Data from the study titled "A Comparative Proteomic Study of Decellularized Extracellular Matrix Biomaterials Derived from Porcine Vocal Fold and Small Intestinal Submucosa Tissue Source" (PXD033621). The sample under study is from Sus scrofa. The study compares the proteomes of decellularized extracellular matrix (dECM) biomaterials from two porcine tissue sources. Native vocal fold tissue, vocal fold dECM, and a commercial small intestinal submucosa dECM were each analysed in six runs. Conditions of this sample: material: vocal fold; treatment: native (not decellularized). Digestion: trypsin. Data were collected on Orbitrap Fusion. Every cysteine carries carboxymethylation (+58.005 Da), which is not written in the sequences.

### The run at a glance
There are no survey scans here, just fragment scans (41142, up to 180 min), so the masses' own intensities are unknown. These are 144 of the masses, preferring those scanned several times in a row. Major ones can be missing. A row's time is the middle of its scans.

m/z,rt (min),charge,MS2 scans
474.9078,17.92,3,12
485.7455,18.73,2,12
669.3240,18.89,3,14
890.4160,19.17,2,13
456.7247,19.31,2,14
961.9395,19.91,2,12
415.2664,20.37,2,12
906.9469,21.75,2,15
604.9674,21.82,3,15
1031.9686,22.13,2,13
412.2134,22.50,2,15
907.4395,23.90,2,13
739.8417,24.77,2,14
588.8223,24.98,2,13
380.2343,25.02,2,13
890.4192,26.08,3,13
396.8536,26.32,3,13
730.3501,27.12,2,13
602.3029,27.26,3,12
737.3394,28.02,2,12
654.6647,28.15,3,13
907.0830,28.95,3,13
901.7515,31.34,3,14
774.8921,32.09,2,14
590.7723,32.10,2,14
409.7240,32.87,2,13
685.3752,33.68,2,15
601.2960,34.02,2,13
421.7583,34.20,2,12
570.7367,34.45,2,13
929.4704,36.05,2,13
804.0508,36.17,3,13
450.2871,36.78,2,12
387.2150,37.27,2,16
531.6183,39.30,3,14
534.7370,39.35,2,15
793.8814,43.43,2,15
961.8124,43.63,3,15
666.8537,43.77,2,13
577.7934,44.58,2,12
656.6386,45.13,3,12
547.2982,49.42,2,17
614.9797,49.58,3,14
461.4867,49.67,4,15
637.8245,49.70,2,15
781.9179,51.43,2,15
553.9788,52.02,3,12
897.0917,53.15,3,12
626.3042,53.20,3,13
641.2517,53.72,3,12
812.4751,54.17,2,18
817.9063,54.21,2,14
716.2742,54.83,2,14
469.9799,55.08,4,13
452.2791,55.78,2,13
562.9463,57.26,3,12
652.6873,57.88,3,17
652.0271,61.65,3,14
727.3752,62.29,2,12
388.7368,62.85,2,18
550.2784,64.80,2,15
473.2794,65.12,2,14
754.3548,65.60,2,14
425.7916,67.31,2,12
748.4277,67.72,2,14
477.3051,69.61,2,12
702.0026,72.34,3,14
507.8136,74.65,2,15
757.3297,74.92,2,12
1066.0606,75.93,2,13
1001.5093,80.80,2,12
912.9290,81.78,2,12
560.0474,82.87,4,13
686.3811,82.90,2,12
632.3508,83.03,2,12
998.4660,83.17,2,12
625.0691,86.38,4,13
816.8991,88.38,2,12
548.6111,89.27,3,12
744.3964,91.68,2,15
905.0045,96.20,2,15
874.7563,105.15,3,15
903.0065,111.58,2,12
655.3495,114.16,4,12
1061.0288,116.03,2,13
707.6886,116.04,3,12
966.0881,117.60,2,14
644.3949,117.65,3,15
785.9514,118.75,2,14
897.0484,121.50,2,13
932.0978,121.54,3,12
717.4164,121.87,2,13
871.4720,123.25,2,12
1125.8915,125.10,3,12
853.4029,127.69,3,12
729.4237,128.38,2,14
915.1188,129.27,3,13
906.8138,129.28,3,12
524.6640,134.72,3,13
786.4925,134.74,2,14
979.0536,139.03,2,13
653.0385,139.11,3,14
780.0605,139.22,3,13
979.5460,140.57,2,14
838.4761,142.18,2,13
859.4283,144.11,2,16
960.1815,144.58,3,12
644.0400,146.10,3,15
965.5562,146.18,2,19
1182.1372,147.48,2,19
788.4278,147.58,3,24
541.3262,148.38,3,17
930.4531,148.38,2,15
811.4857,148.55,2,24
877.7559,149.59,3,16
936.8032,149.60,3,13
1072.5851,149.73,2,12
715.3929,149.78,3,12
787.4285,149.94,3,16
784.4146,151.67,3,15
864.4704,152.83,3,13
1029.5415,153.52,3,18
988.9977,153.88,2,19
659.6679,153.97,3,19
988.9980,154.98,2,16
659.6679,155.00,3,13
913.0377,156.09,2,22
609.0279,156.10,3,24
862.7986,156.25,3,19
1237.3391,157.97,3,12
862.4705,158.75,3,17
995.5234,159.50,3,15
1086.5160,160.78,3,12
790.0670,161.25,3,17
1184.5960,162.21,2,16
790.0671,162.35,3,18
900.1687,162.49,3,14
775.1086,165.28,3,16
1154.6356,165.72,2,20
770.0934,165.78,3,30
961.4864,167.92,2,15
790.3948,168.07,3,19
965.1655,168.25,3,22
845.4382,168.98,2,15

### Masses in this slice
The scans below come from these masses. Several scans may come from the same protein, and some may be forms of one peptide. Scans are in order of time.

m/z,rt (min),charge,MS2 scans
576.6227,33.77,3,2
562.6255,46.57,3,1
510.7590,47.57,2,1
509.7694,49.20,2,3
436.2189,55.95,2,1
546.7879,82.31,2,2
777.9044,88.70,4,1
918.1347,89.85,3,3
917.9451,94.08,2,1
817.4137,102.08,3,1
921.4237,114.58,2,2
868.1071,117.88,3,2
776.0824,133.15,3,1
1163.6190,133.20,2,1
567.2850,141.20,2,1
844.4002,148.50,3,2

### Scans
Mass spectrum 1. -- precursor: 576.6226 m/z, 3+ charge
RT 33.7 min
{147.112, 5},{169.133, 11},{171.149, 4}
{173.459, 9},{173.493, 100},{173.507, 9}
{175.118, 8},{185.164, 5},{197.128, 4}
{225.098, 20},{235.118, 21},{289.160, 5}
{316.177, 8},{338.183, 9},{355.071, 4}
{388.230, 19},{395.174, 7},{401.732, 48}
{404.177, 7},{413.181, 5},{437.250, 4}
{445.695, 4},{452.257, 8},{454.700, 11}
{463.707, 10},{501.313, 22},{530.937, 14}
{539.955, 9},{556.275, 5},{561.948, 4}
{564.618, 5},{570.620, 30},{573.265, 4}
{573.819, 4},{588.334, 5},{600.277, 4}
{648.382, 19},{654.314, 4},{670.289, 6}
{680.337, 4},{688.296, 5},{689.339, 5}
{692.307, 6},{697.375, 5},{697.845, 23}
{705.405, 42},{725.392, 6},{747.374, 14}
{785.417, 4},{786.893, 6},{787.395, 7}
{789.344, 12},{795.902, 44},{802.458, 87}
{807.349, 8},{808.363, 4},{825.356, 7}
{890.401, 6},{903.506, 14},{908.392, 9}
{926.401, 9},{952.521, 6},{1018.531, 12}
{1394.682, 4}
Top candidate: HPVSCKDTPGFIVNR - confident, 99%
Protein: Hydroxyacyl-coenzyme A dehydrogenase, mitochondrial (HADH, P00348)
Fragment annotation: 169.133 [internal PV-CO], 175.118 [y1], 197.128 [internal PV], 235.118 [b2], 289.160 [y2], 316.177 [b3-H2O], 388.230 [y3], 401.732 [y7^2], 404.177 [b7-H2O^2], 413.181 [b7^2], 452.257 [y8^2], 454.700 [b8-H2O^2], 463.707 [b8^2], 501.313 [y4], 530.937 [y14^3], 570.620 [precursor-H2O^3], 573.819 [y10^2], 648.382 [y5], 688.296 [internal PVSCKD], 697.845 [y12^2], 705.405 [y6], 747.374 [y13^2], 786.893 [y14-H2O^2], 787.395 [y14-NH3^2], 795.902 [y14^2], 802.458 [y7], 807.349 [b7-H2O], 825.356 [b7], 903.506 [y8], 908.392 [b8-H2O], 926.401 [b8], 1018.531 [y9], 1394.682 [y12]

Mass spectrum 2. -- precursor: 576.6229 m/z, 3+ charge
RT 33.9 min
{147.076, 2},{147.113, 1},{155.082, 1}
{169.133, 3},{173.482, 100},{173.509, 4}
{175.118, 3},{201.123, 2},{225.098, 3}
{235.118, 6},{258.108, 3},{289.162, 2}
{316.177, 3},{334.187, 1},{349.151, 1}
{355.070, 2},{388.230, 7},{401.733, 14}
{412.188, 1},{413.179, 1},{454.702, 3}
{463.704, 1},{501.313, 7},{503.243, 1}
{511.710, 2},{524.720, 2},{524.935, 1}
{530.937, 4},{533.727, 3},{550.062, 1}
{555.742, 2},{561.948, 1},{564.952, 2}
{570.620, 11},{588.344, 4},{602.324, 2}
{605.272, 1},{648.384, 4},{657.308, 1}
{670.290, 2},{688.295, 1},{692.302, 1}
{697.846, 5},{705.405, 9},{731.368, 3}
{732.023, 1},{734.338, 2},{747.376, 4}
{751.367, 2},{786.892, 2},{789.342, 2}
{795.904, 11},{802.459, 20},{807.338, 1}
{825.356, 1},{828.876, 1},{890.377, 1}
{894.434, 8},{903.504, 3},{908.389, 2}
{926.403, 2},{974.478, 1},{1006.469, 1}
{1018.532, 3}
Same precursor as scan 1 and at about the same time. Recurring here: scan 1's y7, y7^2, y8, y9, y12^2, y13^2, y14^2 and y14^3.
Top candidate: HPVSCKDTPGFIVNR - confident, 99%
Protein: Hydroxyacyl-coenzyme A dehydrogenase, mitochondrial (HADH, P00348)
Fragment annotation: 155.082 [internal PG], 175.118 [y1], 235.118 [b2], 289.162 [y2], 316.177 [b3-H2O], 334.187 [b3], 388.230 [y3], 401.733 [y7^2], 413.179 [b7^2], 454.702 [b8-H2O^2], 463.704 [b8^2], 501.313 [y4], 530.937 [y14^3], 570.620 [precursor-H2O^3], 605.272 [b11-H2O^2], 648.384 [y5], 688.295 [internal PVSCKD], 697.846 [y12^2], 705.405 [y6], 747.376 [y13^2], 786.892 [y14-H2O^2], 795.904 [y14^2], 802.459 [y7], 807.338 [b7-H2O], 825.356 [b7], 903.504 [y8], 908.389 [b8-H2O], 926.403 [b8], 1018.532 [y9]

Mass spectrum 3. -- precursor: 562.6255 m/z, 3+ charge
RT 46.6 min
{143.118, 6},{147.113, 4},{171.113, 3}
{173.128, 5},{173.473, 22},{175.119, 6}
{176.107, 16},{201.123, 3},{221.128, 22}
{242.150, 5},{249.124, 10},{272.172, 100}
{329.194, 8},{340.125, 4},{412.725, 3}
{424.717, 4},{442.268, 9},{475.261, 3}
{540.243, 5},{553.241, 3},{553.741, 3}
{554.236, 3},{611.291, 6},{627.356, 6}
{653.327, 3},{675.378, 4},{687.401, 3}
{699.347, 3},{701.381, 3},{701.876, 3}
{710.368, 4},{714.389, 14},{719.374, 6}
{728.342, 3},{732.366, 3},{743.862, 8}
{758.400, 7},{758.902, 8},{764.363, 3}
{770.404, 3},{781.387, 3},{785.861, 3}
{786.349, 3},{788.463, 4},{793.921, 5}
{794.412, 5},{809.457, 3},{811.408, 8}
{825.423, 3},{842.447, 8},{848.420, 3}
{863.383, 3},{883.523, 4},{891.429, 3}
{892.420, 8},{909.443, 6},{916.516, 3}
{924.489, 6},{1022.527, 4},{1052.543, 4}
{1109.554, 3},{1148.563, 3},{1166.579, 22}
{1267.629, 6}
Top candidate: FTGSIQQLTVHSDPR - confident, 99%
Protein: Collagen alpha-1(XV) chain (A0A480RME8)
Fragment annotation: 175.119 [y1], 221.128 [a2], 249.124 [b2], 272.172 [y2], 340.125 [internal HSD], 442.268 [internal QLTV], 611.291 [y5], 699.347 [b13-NH3^2], 710.368 [y6], 719.374 [y13^2], 811.408 [y7], 924.489 [y8], 1052.543 [y9]

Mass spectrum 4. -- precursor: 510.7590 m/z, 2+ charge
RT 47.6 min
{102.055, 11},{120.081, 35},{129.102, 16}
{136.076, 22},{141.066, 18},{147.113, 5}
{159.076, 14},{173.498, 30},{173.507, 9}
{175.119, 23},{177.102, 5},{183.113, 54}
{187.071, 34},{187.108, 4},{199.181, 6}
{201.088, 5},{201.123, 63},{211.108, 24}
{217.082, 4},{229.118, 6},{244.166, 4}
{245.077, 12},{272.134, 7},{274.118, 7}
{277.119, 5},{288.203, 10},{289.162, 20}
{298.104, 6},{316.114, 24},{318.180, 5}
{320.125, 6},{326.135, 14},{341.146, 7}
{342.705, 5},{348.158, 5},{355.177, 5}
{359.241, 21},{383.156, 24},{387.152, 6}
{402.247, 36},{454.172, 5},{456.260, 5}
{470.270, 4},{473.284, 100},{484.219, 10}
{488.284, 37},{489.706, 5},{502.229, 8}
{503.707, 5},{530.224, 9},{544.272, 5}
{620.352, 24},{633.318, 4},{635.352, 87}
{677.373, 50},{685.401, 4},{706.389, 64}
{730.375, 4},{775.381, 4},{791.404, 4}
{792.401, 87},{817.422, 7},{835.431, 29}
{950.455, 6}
Top candidate: EVDGFALNR - confident, 99%
Protein: Lambda-crystallin homolog (CRYL1, Q8SQ26)
Fragment annotation: 102.055 [a1], 120.081 [immonium F], 175.119 [y1], 201.123 [a2], 211.108 [b2-H2O], 229.118 [b2], 272.134 [y2-NH3], 289.162 [y2], 320.125 [internal DGF], 326.135 [b3-H2O], 383.156 [b4-H2O], 402.247 [y3], 456.260 [y4-NH3], 473.284 [y4], 530.224 [b5-H2O], 620.352 [y5], 677.373 [y6], 775.381 [y7-NH3], 792.401 [y7]

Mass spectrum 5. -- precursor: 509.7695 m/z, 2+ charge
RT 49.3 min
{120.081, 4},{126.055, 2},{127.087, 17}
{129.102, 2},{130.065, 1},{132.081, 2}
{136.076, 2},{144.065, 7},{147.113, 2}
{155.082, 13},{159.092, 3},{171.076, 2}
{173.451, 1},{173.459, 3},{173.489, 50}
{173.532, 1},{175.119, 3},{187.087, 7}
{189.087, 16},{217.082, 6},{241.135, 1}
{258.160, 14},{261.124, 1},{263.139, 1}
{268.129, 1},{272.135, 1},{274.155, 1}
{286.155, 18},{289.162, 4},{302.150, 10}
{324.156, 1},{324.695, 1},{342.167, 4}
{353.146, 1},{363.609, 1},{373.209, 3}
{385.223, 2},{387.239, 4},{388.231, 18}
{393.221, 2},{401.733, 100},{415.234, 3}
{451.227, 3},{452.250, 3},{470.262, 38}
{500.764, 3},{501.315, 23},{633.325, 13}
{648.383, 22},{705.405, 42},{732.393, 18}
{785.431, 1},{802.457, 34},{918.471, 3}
Relative to scan 1, this peptide measures about 709.32 Da lighter. Shared peaks include scan 1's y1, y2, y3, y4, y5, y6, y7 and y7^2. Moved by the same mass: that scan's b8 to 217.082 (b2 here).
Top candidate: DTPGFIVNR - confident, 99%
Protein: Hydroxyacyl-coenzyme A dehydrogenase, mitochondrial (HADH, P00348)
Fragment annotation: 120.081 [immonium F], 127.087 [internal PG-CO], 155.082 [internal PG], 175.119 [y1], 189.087 [a2], 217.082 [b2], 272.135 [y2-NH3], 289.162 [y2], 302.150 [internal PGF], 324.695 [y5^2], 353.146 [b4-H2O], 388.231 [y3], 393.221 [y7-NH3^2], 401.733 [y7^2], 415.234 [internal PGFI], 500.764 [precursor-H2O^2], 501.315 [y4], 648.383 [y5], 705.405 [y6], 785.431 [y7-NH3], 802.457 [y7]
Another precursor seems to contribute: VWVYPPEK, charge 2, m/z 509.27; its peaks: 147.113 [y1], 286.155 [b2], 373.209 [y3], 385.223 [b3], 470.262 [y4], 633.325 [y5], 732.393 [y6], 918.471 [y7]

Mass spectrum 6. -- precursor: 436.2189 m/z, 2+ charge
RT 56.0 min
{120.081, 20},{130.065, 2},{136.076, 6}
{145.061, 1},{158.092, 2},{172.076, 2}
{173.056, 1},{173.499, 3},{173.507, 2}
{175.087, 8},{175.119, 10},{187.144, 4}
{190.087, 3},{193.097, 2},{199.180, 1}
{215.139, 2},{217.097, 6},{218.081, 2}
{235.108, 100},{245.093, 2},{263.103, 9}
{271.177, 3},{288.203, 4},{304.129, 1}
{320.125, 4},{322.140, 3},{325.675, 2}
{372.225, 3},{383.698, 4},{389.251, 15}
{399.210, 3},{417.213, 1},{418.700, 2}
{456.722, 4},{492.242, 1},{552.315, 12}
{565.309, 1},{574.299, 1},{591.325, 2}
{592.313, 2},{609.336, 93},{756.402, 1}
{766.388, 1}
Top candidate: DFGYTLR - confident, 99%
Protein: Serpin family D member 1 (SERPIND1, A0A8D0JJ69)
Fragment annotation: 120.081 [immonium F], 136.076 [immonium Y], 158.092 [y1-NH3], 175.119 [y1], 187.144 [internal TL-CO], 215.139 [internal TL], 235.108 [a2], 245.093 [b2-H2O], 263.103 [b2], 271.177 [y2-NH3], 288.203 [y2], 304.129 [internal GYT-H2O], 320.125 [b3], 322.140 [internal GYT], 372.225 [y3-NH3], 389.251 [y3], 552.315 [y4], 591.325 [y5-H2O], 592.313 [y5-NH3], 609.336 [y5], 756.402 [y6]

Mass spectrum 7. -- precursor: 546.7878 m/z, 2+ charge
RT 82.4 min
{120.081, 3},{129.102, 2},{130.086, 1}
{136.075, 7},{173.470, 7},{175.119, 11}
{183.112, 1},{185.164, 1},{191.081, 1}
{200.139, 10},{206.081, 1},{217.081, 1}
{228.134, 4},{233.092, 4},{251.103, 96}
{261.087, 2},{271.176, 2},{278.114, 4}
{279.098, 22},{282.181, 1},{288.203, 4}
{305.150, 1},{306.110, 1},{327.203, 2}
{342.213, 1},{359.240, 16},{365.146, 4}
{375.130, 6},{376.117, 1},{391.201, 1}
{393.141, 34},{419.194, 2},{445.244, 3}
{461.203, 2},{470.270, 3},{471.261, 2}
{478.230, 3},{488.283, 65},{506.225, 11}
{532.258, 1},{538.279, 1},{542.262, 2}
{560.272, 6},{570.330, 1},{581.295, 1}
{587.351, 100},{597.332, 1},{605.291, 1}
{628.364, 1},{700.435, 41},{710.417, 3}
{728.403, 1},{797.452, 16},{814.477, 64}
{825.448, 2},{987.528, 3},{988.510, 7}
Top candidate: DYNLVEALR - confident, 99%
Protein: Serpin family D member 1 (SERPIND1, A0A8D0JJ69)
Fragment annotation: 136.075 [immonium Y], 175.119 [y1], 200.139 [internal NL-CO], 228.134 [internal NL], 251.103 [a2], 261.087 [b2-H2O], 271.176 [y2-NH3], 278.114 [internal YN], 279.098 [b2], 288.203 [y2], 327.203 [internal NLV], 342.213 [y3-NH3], 359.240 [y3], 365.146 [a3], 375.130 [b3-H2O], 376.117 [b3-NH3], 391.201 [internal YNL], 393.141 [b3], 470.270 [y4-H2O], 471.261 [y4-NH3], 478.230 [a4], 488.283 [y4], 506.225 [b4], 538.279 [precursor-NH3^2], 570.330 [y5-NH3], 587.351 [y5], 605.291 [b5], 700.435 [y6], 797.452 [y7-NH3], 814.477 [y7]

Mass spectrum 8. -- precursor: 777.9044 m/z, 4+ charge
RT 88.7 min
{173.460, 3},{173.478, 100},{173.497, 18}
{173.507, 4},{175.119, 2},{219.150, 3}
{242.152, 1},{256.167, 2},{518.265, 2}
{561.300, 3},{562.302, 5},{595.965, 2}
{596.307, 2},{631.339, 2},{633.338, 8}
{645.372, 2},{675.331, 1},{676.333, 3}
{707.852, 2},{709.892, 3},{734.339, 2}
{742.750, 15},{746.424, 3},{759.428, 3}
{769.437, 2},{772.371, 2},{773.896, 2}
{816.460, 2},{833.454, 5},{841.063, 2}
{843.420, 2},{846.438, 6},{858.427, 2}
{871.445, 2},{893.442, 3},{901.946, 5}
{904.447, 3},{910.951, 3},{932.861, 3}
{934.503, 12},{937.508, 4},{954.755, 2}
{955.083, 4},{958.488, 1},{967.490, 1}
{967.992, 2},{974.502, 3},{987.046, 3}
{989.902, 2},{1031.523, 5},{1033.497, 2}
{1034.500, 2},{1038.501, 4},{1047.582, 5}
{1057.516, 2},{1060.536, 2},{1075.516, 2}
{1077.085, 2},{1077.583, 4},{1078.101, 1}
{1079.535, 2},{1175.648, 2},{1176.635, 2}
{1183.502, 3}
Top candidate: LDKFAAEHTIFASNTSSLQITSLANATTR - probable, 90%
Protein: Hydroxyacyl-coenzyme A dehydrogenase, mitochondrial (HADH, P00348)
Fragment annotation: 175.119 [y1], 562.302 [y5], 633.338 [y6], 707.852 [b13-NH3^2], 746.424 [y7], 833.454 [y8], 858.427 [b16-H2O^2], 901.946 [b17-H2O^2], 910.951 [b17^2], 934.503 [y9], 958.488 [b18-H2O^2], 967.490 [b18^2], 967.992 [b18^2 isotope], 1031.523 [b19^2], 1047.582 [y10], 1175.648 [y11]

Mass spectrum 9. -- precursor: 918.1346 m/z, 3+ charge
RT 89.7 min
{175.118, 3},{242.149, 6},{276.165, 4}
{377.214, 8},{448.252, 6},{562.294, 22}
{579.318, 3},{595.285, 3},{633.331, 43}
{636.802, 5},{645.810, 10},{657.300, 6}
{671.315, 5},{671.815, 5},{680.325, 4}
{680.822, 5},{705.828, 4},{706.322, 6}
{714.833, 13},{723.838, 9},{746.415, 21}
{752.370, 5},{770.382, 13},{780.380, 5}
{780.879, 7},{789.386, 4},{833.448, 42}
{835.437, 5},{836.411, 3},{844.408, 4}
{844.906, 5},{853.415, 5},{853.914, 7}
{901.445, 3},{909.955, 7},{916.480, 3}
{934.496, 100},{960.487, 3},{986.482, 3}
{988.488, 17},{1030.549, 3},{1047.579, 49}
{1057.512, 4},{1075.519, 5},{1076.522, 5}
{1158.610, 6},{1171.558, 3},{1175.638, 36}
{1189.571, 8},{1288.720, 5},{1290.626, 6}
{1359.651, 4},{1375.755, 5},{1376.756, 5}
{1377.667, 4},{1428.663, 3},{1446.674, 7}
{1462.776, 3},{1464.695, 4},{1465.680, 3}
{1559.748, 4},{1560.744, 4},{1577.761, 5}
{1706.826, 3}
Relative to scan 8, the neutral mass is about 356.21 Da lighter. The peaks in common include that scan's y1, y5, y6, y7, y8, y9, y10 and y11. Moved by the same mass, divided by the ion's charge: that scan's b18^2 to 789.386 (b15^2 here), b19^2 to 853.415 (b16^2 here).
Top candidate: FAAEHTIFASNTSSLQITSLANATTR - confident, 99%
Protein: Hydroxyacyl-coenzyme A dehydrogenase, mitochondrial (HADH, P00348)
Fragment annotation: 175.118 [y1], 242.149 [internal LQ], 276.165 [y2], 377.214 [y3], 448.252 [y4], 562.294 [y5], 579.318 [y11-H2O^2], 595.285 [b11^2], 633.331 [y6], 636.802 [b12-H2O^2], 645.810 [b12^2], 657.300 [b6], 680.325 [b13-H2O^2], 680.822 [b13-H2O^2 isotope], 723.838 [b14-H2O^2], 746.415 [y7], 752.370 [b7-H2O], 770.382 [b7], 780.380 [b15-H2O^2], 780.879 [b15-H2O^2 isotope], 789.386 [b15^2], 833.448 [y8], 844.408 [b16-H2O^2], 844.906 [b16-NH3^2], 853.415 [b16^2], 853.914 [b16^2 isotope], 901.445 [b17-NH3^2], 909.955 [b17^2], 916.480 [y9-H2O], 934.496 [y9], 960.487 [b18^2], 988.488 [b9], 1030.549 [y10-NH3], 1047.579 [y10], 1057.512 [b10-H2O], 1075.519 [b10], 1076.522 [b10 isotope], 1158.610 [y11-NH3], 1171.558 [b11-H2O], 1175.638 [y11], 1189.571 [b11], 1288.720 [y12], 1375.755 [y13], 1376.756 [y13 isotope], 1446.674 [b14-H2O], 1462.776 [y14], 1559.748 [b15-H2O], 1560.744 [b15-NH3], 1577.761 [b15]

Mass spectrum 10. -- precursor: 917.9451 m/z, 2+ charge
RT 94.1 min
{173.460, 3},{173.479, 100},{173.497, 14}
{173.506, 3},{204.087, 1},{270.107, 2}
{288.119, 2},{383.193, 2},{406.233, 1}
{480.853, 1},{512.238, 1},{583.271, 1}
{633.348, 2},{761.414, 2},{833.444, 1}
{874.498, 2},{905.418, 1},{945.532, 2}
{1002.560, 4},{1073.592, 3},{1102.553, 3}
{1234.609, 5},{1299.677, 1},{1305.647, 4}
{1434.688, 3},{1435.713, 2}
Top candidate: DATLEACAGALQNLTASK - confident, 99%
Protein: Plakophilin-1 (PKP1, A0A8D0MVV2)
Fragment annotation: 270.107 [b3-H2O], 288.119 [b3], 383.193 [b4-H2O], 406.233 [y4], 512.238 [b5-H2O], 583.271 [b6-H2O], 761.414 [y7], 874.498 [y8], 945.532 [y9], 1002.560 [y10], 1073.592 [y11], 1234.609 [y12], 1305.647 [y13], 1434.688 [y14]

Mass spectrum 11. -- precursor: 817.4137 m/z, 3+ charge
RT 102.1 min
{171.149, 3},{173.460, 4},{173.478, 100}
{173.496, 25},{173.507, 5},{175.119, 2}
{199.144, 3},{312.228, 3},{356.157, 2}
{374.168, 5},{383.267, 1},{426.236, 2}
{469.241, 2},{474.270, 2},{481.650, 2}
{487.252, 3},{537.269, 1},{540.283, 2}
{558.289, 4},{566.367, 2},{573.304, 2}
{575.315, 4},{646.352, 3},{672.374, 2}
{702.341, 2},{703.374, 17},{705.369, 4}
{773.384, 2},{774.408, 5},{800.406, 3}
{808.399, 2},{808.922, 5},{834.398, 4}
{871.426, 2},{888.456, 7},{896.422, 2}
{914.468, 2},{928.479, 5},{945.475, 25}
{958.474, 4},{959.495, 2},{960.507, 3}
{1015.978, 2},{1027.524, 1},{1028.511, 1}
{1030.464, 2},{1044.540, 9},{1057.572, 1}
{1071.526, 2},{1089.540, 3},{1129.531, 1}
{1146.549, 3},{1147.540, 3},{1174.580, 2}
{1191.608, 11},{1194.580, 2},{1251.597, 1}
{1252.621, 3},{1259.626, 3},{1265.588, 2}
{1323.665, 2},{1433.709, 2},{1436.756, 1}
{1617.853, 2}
Top candidate: SSQALAFEPSAGIFVGNAGATGLER - confident, 99%
Protein: Collagen alpha-1(XV) chain (A0A480RME8)
Fragment annotation: 175.119 [y1], 356.157 [b4-H2O], 374.168 [b4], 426.236 [internal PSAGI], 469.241 [b5-H2O], 474.270 [y4], 487.252 [b5], 540.283 [b6-H2O], 558.289 [b6], 573.304 [internal PSAGIF], 575.315 [y5], 646.352 [y6], 703.374 [y7], 774.408 [y8], 800.406 [y17-NH3^2], 808.922 [y17^2], 834.398 [b8], 871.426 [y9-NH3], 888.456 [y9], 945.475 [y10], 1027.524 [y11-NH3], 1044.540 [y11], 1146.549 [b12], 1174.580 [y12-NH3], 1191.608 [y12], 1259.626 [b13]

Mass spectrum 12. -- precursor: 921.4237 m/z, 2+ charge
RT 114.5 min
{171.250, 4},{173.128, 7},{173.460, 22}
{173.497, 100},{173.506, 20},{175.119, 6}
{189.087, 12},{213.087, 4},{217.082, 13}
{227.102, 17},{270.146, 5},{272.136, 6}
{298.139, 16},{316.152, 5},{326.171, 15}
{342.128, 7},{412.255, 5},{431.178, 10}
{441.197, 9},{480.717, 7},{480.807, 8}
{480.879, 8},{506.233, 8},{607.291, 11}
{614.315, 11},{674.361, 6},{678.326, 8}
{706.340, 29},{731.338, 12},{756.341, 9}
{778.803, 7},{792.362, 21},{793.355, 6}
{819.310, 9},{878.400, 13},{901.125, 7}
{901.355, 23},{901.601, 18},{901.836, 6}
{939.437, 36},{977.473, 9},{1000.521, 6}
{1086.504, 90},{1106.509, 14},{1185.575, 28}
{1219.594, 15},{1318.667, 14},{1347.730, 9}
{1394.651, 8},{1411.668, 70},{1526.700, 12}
Top candidate: DTVDPEVFFNATGCLR - confident, 99%
Protein: Plakophilin-1 (PKP1, A0A8D0MVV2)
Fragment annotation: 175.119 [y1], 189.087 [a2], 213.087 [internal DP], 217.082 [b2], 227.102 [internal PE], 298.139 [b3-H2O], 316.152 [b3], 326.171 [internal PEV], 342.128 [internal DPE], 431.178 [b4], 441.197 [internal VDPE], 506.233 [y4], 607.291 [y5], 678.326 [y6], 706.340 [y12^2], 756.341 [b7], 792.362 [y7], 939.437 [y8], 1086.504 [y9], 1185.575 [y10], 1394.651 [y12-NH3], 1411.668 [y12], 1526.700 [y13]

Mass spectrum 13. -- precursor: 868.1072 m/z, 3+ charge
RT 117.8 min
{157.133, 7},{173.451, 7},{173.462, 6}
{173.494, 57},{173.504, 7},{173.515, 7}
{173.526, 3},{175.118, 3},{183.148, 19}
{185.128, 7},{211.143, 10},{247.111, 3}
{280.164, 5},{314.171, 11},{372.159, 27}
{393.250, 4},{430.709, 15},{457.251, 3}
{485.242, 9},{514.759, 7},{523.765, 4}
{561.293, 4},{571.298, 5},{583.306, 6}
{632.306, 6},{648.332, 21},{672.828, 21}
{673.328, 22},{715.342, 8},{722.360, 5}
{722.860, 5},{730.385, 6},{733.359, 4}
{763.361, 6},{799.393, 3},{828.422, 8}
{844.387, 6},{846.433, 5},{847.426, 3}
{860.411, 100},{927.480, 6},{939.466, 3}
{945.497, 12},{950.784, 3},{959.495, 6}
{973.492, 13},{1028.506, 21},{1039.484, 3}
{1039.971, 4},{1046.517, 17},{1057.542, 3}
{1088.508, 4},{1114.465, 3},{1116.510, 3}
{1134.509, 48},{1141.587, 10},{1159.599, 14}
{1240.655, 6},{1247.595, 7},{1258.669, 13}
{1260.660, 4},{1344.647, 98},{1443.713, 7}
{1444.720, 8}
Top candidate: LAEPATFSQTIVPICLPDSGLSER - confident, 99%
Protein: Vitamin K-dependent protein C (PROC, Q9GLP2)
Fragment annotation: 157.133 [a2], 175.118 [y1], 183.148 [internal PI-CO], 185.128 [b2], 211.143 [internal PI], 314.171 [b3], 372.159 [internal PIC], 430.709 [y8^2], 485.242 [internal PICL], 561.293 [y5], 583.306 [b6], 632.306 [internal PATFSQ], 648.332 [y6], 672.828 [y12^2], 673.328 [y12^2 isotope], 722.360 [y13^2], 722.860 [y13^2 isotope], 763.361 [y7], 799.393 [b8-H2O], 860.411 [y8], 973.492 [y9], 1028.506 [b10-H2O], 1046.517 [b10], 1134.509 [y10], 1141.587 [b11-H2O], 1159.599 [b11], 1240.655 [b12-H2O], 1247.595 [y11], 1258.669 [b12], 1344.647 [y12], 1443.713 [y13], 1444.720 [y13 isotope]

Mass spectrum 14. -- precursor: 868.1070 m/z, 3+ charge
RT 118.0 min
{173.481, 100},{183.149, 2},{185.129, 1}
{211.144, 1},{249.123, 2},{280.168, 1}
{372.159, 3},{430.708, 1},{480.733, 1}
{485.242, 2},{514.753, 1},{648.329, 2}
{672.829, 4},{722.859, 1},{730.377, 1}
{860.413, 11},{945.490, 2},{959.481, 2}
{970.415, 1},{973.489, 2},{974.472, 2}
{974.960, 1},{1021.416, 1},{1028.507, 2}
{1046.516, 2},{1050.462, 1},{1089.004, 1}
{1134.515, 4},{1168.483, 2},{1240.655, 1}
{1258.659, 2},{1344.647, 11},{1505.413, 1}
Same precursor as scan 13 and at about the same time. The peaks in common include scan 13's b12, y6, y8, y8^2, y9, y10, y12 and y12^2.
Top candidate: LAEPATFSQTIVPICLPDSGLSER - probable, 90%
Protein: Vitamin K-dependent protein C (PROC, Q9GLP2)
Fragment annotation: 185.129 [b2], 372.159 [internal PIC], 430.708 [y8^2], 485.242 [internal PICL], 648.329 [y6], 672.829 [y12^2], 730.377 [b7], 860.413 [y8], 973.489 [y9], 1028.507 [b10-H2O], 1046.516 [b10], 1134.515 [y10], 1240.655 [b12-H2O], 1258.659 [b12], 1344.647 [y12]

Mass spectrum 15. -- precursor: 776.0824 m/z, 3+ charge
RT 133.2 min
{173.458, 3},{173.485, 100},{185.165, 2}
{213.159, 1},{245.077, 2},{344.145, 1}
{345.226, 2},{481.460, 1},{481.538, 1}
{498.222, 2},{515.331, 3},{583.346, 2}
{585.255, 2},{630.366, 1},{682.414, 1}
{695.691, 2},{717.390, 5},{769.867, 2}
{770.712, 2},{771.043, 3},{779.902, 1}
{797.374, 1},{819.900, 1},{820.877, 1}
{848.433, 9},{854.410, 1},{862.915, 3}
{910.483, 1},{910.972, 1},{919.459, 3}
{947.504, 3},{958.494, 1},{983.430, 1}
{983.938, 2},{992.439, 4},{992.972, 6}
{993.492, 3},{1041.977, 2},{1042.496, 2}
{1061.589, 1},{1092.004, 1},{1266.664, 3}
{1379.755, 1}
Top candidate: LVEAGIVSPGDLDLVMSDGLGLR - probable, 90%
Protein: a variant or close relative of Lambda-crystallin homolog (CRYL1, Q8SQ26)
Fragment annotation: 185.165 [a2], 213.159 [b2], 345.226 [y3], 515.331 [y5], 583.346 [b6], 630.366 [y6], 682.414 [b7], 717.390 [y7], 848.433 [y8], 947.504 [y9], 1266.664 [b13], 1379.755 [b14]

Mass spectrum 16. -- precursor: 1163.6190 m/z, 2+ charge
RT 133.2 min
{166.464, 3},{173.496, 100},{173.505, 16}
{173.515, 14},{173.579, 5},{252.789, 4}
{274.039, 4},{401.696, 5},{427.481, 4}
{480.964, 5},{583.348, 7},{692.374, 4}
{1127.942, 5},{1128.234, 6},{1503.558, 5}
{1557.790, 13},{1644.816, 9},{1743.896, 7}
Top candidate: LVEAGIVSPGDLDLVMSDGLGLR - possible, 60%; something unlisted - possible, 40%
Protein: a variant or close relative of Lambda-crystallin homolog (CRYL1, Q8SQ26), if the peptide is right
Fragment annotation: 583.348 [b6], 1557.790 [y15], 1644.816 [y16], 1743.896 [y17]

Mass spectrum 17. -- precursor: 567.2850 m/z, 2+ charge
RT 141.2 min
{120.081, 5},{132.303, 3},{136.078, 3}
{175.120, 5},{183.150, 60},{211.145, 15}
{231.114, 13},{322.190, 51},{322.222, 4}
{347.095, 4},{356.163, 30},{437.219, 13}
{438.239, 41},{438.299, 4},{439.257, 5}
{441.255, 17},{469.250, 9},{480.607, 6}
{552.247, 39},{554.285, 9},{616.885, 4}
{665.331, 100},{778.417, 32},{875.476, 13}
Top candidate: [Gln->pyro-Glu]-QFPILDDFR - confident, 99%
Protein: Serpin family D member 1 (SERPIND1, A0A8D0JJ69)
Fragment annotation: 120.081 [immonium F], 175.120 [y1], 183.150 [internal PI-CO], 211.145 [internal PI], 231.114 [a2], 322.190 [y2], 356.163 [b3], 437.219 [y3], 438.239 [y7^2], 439.257 [internal PILD], 441.255 [a4], 469.250 [b4], 552.247 [y4], 554.285 [internal PILDD], 665.331 [y5], 778.417 [y6], 875.476 [y7]

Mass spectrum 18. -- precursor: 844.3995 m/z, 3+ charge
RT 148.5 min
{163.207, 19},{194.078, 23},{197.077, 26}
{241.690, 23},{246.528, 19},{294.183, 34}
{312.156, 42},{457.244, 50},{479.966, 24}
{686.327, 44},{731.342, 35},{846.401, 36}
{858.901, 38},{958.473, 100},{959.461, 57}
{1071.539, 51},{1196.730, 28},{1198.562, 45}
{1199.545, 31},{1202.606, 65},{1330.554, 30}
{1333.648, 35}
Top candidate: DTLQDIDPATQMMILNCIYFK - probable, 90%
Protein: Serpin family D member 1 (SERPIND1, A0A8D0JJ69)
Fragment annotation: 294.183 [y2], 312.156 [b3-H2O], 457.244 [y3], 686.327 [b6], 731.342 [y5], 958.473 [y7], 1071.539 [y8], 1198.562 [b11], 1202.606 [y9], 1333.648 [y10]

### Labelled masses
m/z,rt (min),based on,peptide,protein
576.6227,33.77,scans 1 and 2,HPVSCKDTPGFIVNR,HADH
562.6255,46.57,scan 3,FTGSIQQLTVHSDPR,Collagen alpha-1(XV) chain (A0A480RME8)
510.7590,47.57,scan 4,EVDGFALNR,CRYL1
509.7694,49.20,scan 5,DTPGFIVNR,HADH
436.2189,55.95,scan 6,DFGYTLR,SERPIND1
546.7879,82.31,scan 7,DYNLVEALR,SERPIND1
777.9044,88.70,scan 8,LDKFAAEHTIFASNTSSLQITSLANATTR,HADH
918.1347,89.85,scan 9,FAAEHTIFASNTSSLQITSLANATTR,HADH
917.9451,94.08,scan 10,DATLEACAGALQNLTASK,PKP1
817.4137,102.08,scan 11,SSQALAFEPSAGIFVGNAGATGLER,Collagen alpha-1(XV) chain (A0A480RME8)
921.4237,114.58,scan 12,DTVDPEVFFNATGCLR,PKP1
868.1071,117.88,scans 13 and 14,LAEPATFSQTIVPICLPDSGLSER,PROC
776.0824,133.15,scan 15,LVEAGIVSPGDLDLVMSDGLGLR,a variant or close relative of CRYL1
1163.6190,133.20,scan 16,LVEAGIVSPGDLDLVMSDGLGLR (uncertain),"a variant or close relative of CRYL1, if the peptide is right"
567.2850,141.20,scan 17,[Gln->pyro-Glu]-QFPILDDFR,SERPIND1
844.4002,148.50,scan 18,DTLQDIDPATQMMILNCIYFK,SERPIND1

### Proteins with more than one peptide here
- Scans 1, 2, 5, 8 and 9: 4 peptides of Hydroxyacyl-coenzyme A dehydrogenase, mitochondrial (HADH, P00348). These scans cover residues 134-162 and 207-221 of its 314 residues.
- Scans 3 and 11: 2 peptides of Collagen alpha-1(XV) chain (A0A480RME8). These scans cover residues 189-228 of its 1366 residues.
- Scans 4 and 15: 2 peptides of Lambda-crystallin homolog (CRYL1, Q8SQ26) or of its close relatives. Scan 16 may belong here too.
- Scans 6, 7, 17 and 18: 4 peptides of Serpin family D member 1 (SERPIND1, A0A8D0JJ69). These scans cover residues 231-237, 247-255, 294-314 and 420-428 of its 517 residues.
- Scans 10 and 12: 2 peptides of Plakophilin-1 (PKP1, A0A8D0MVV2). These scans cover residues 397-412 and 558-575 of its 743 residues.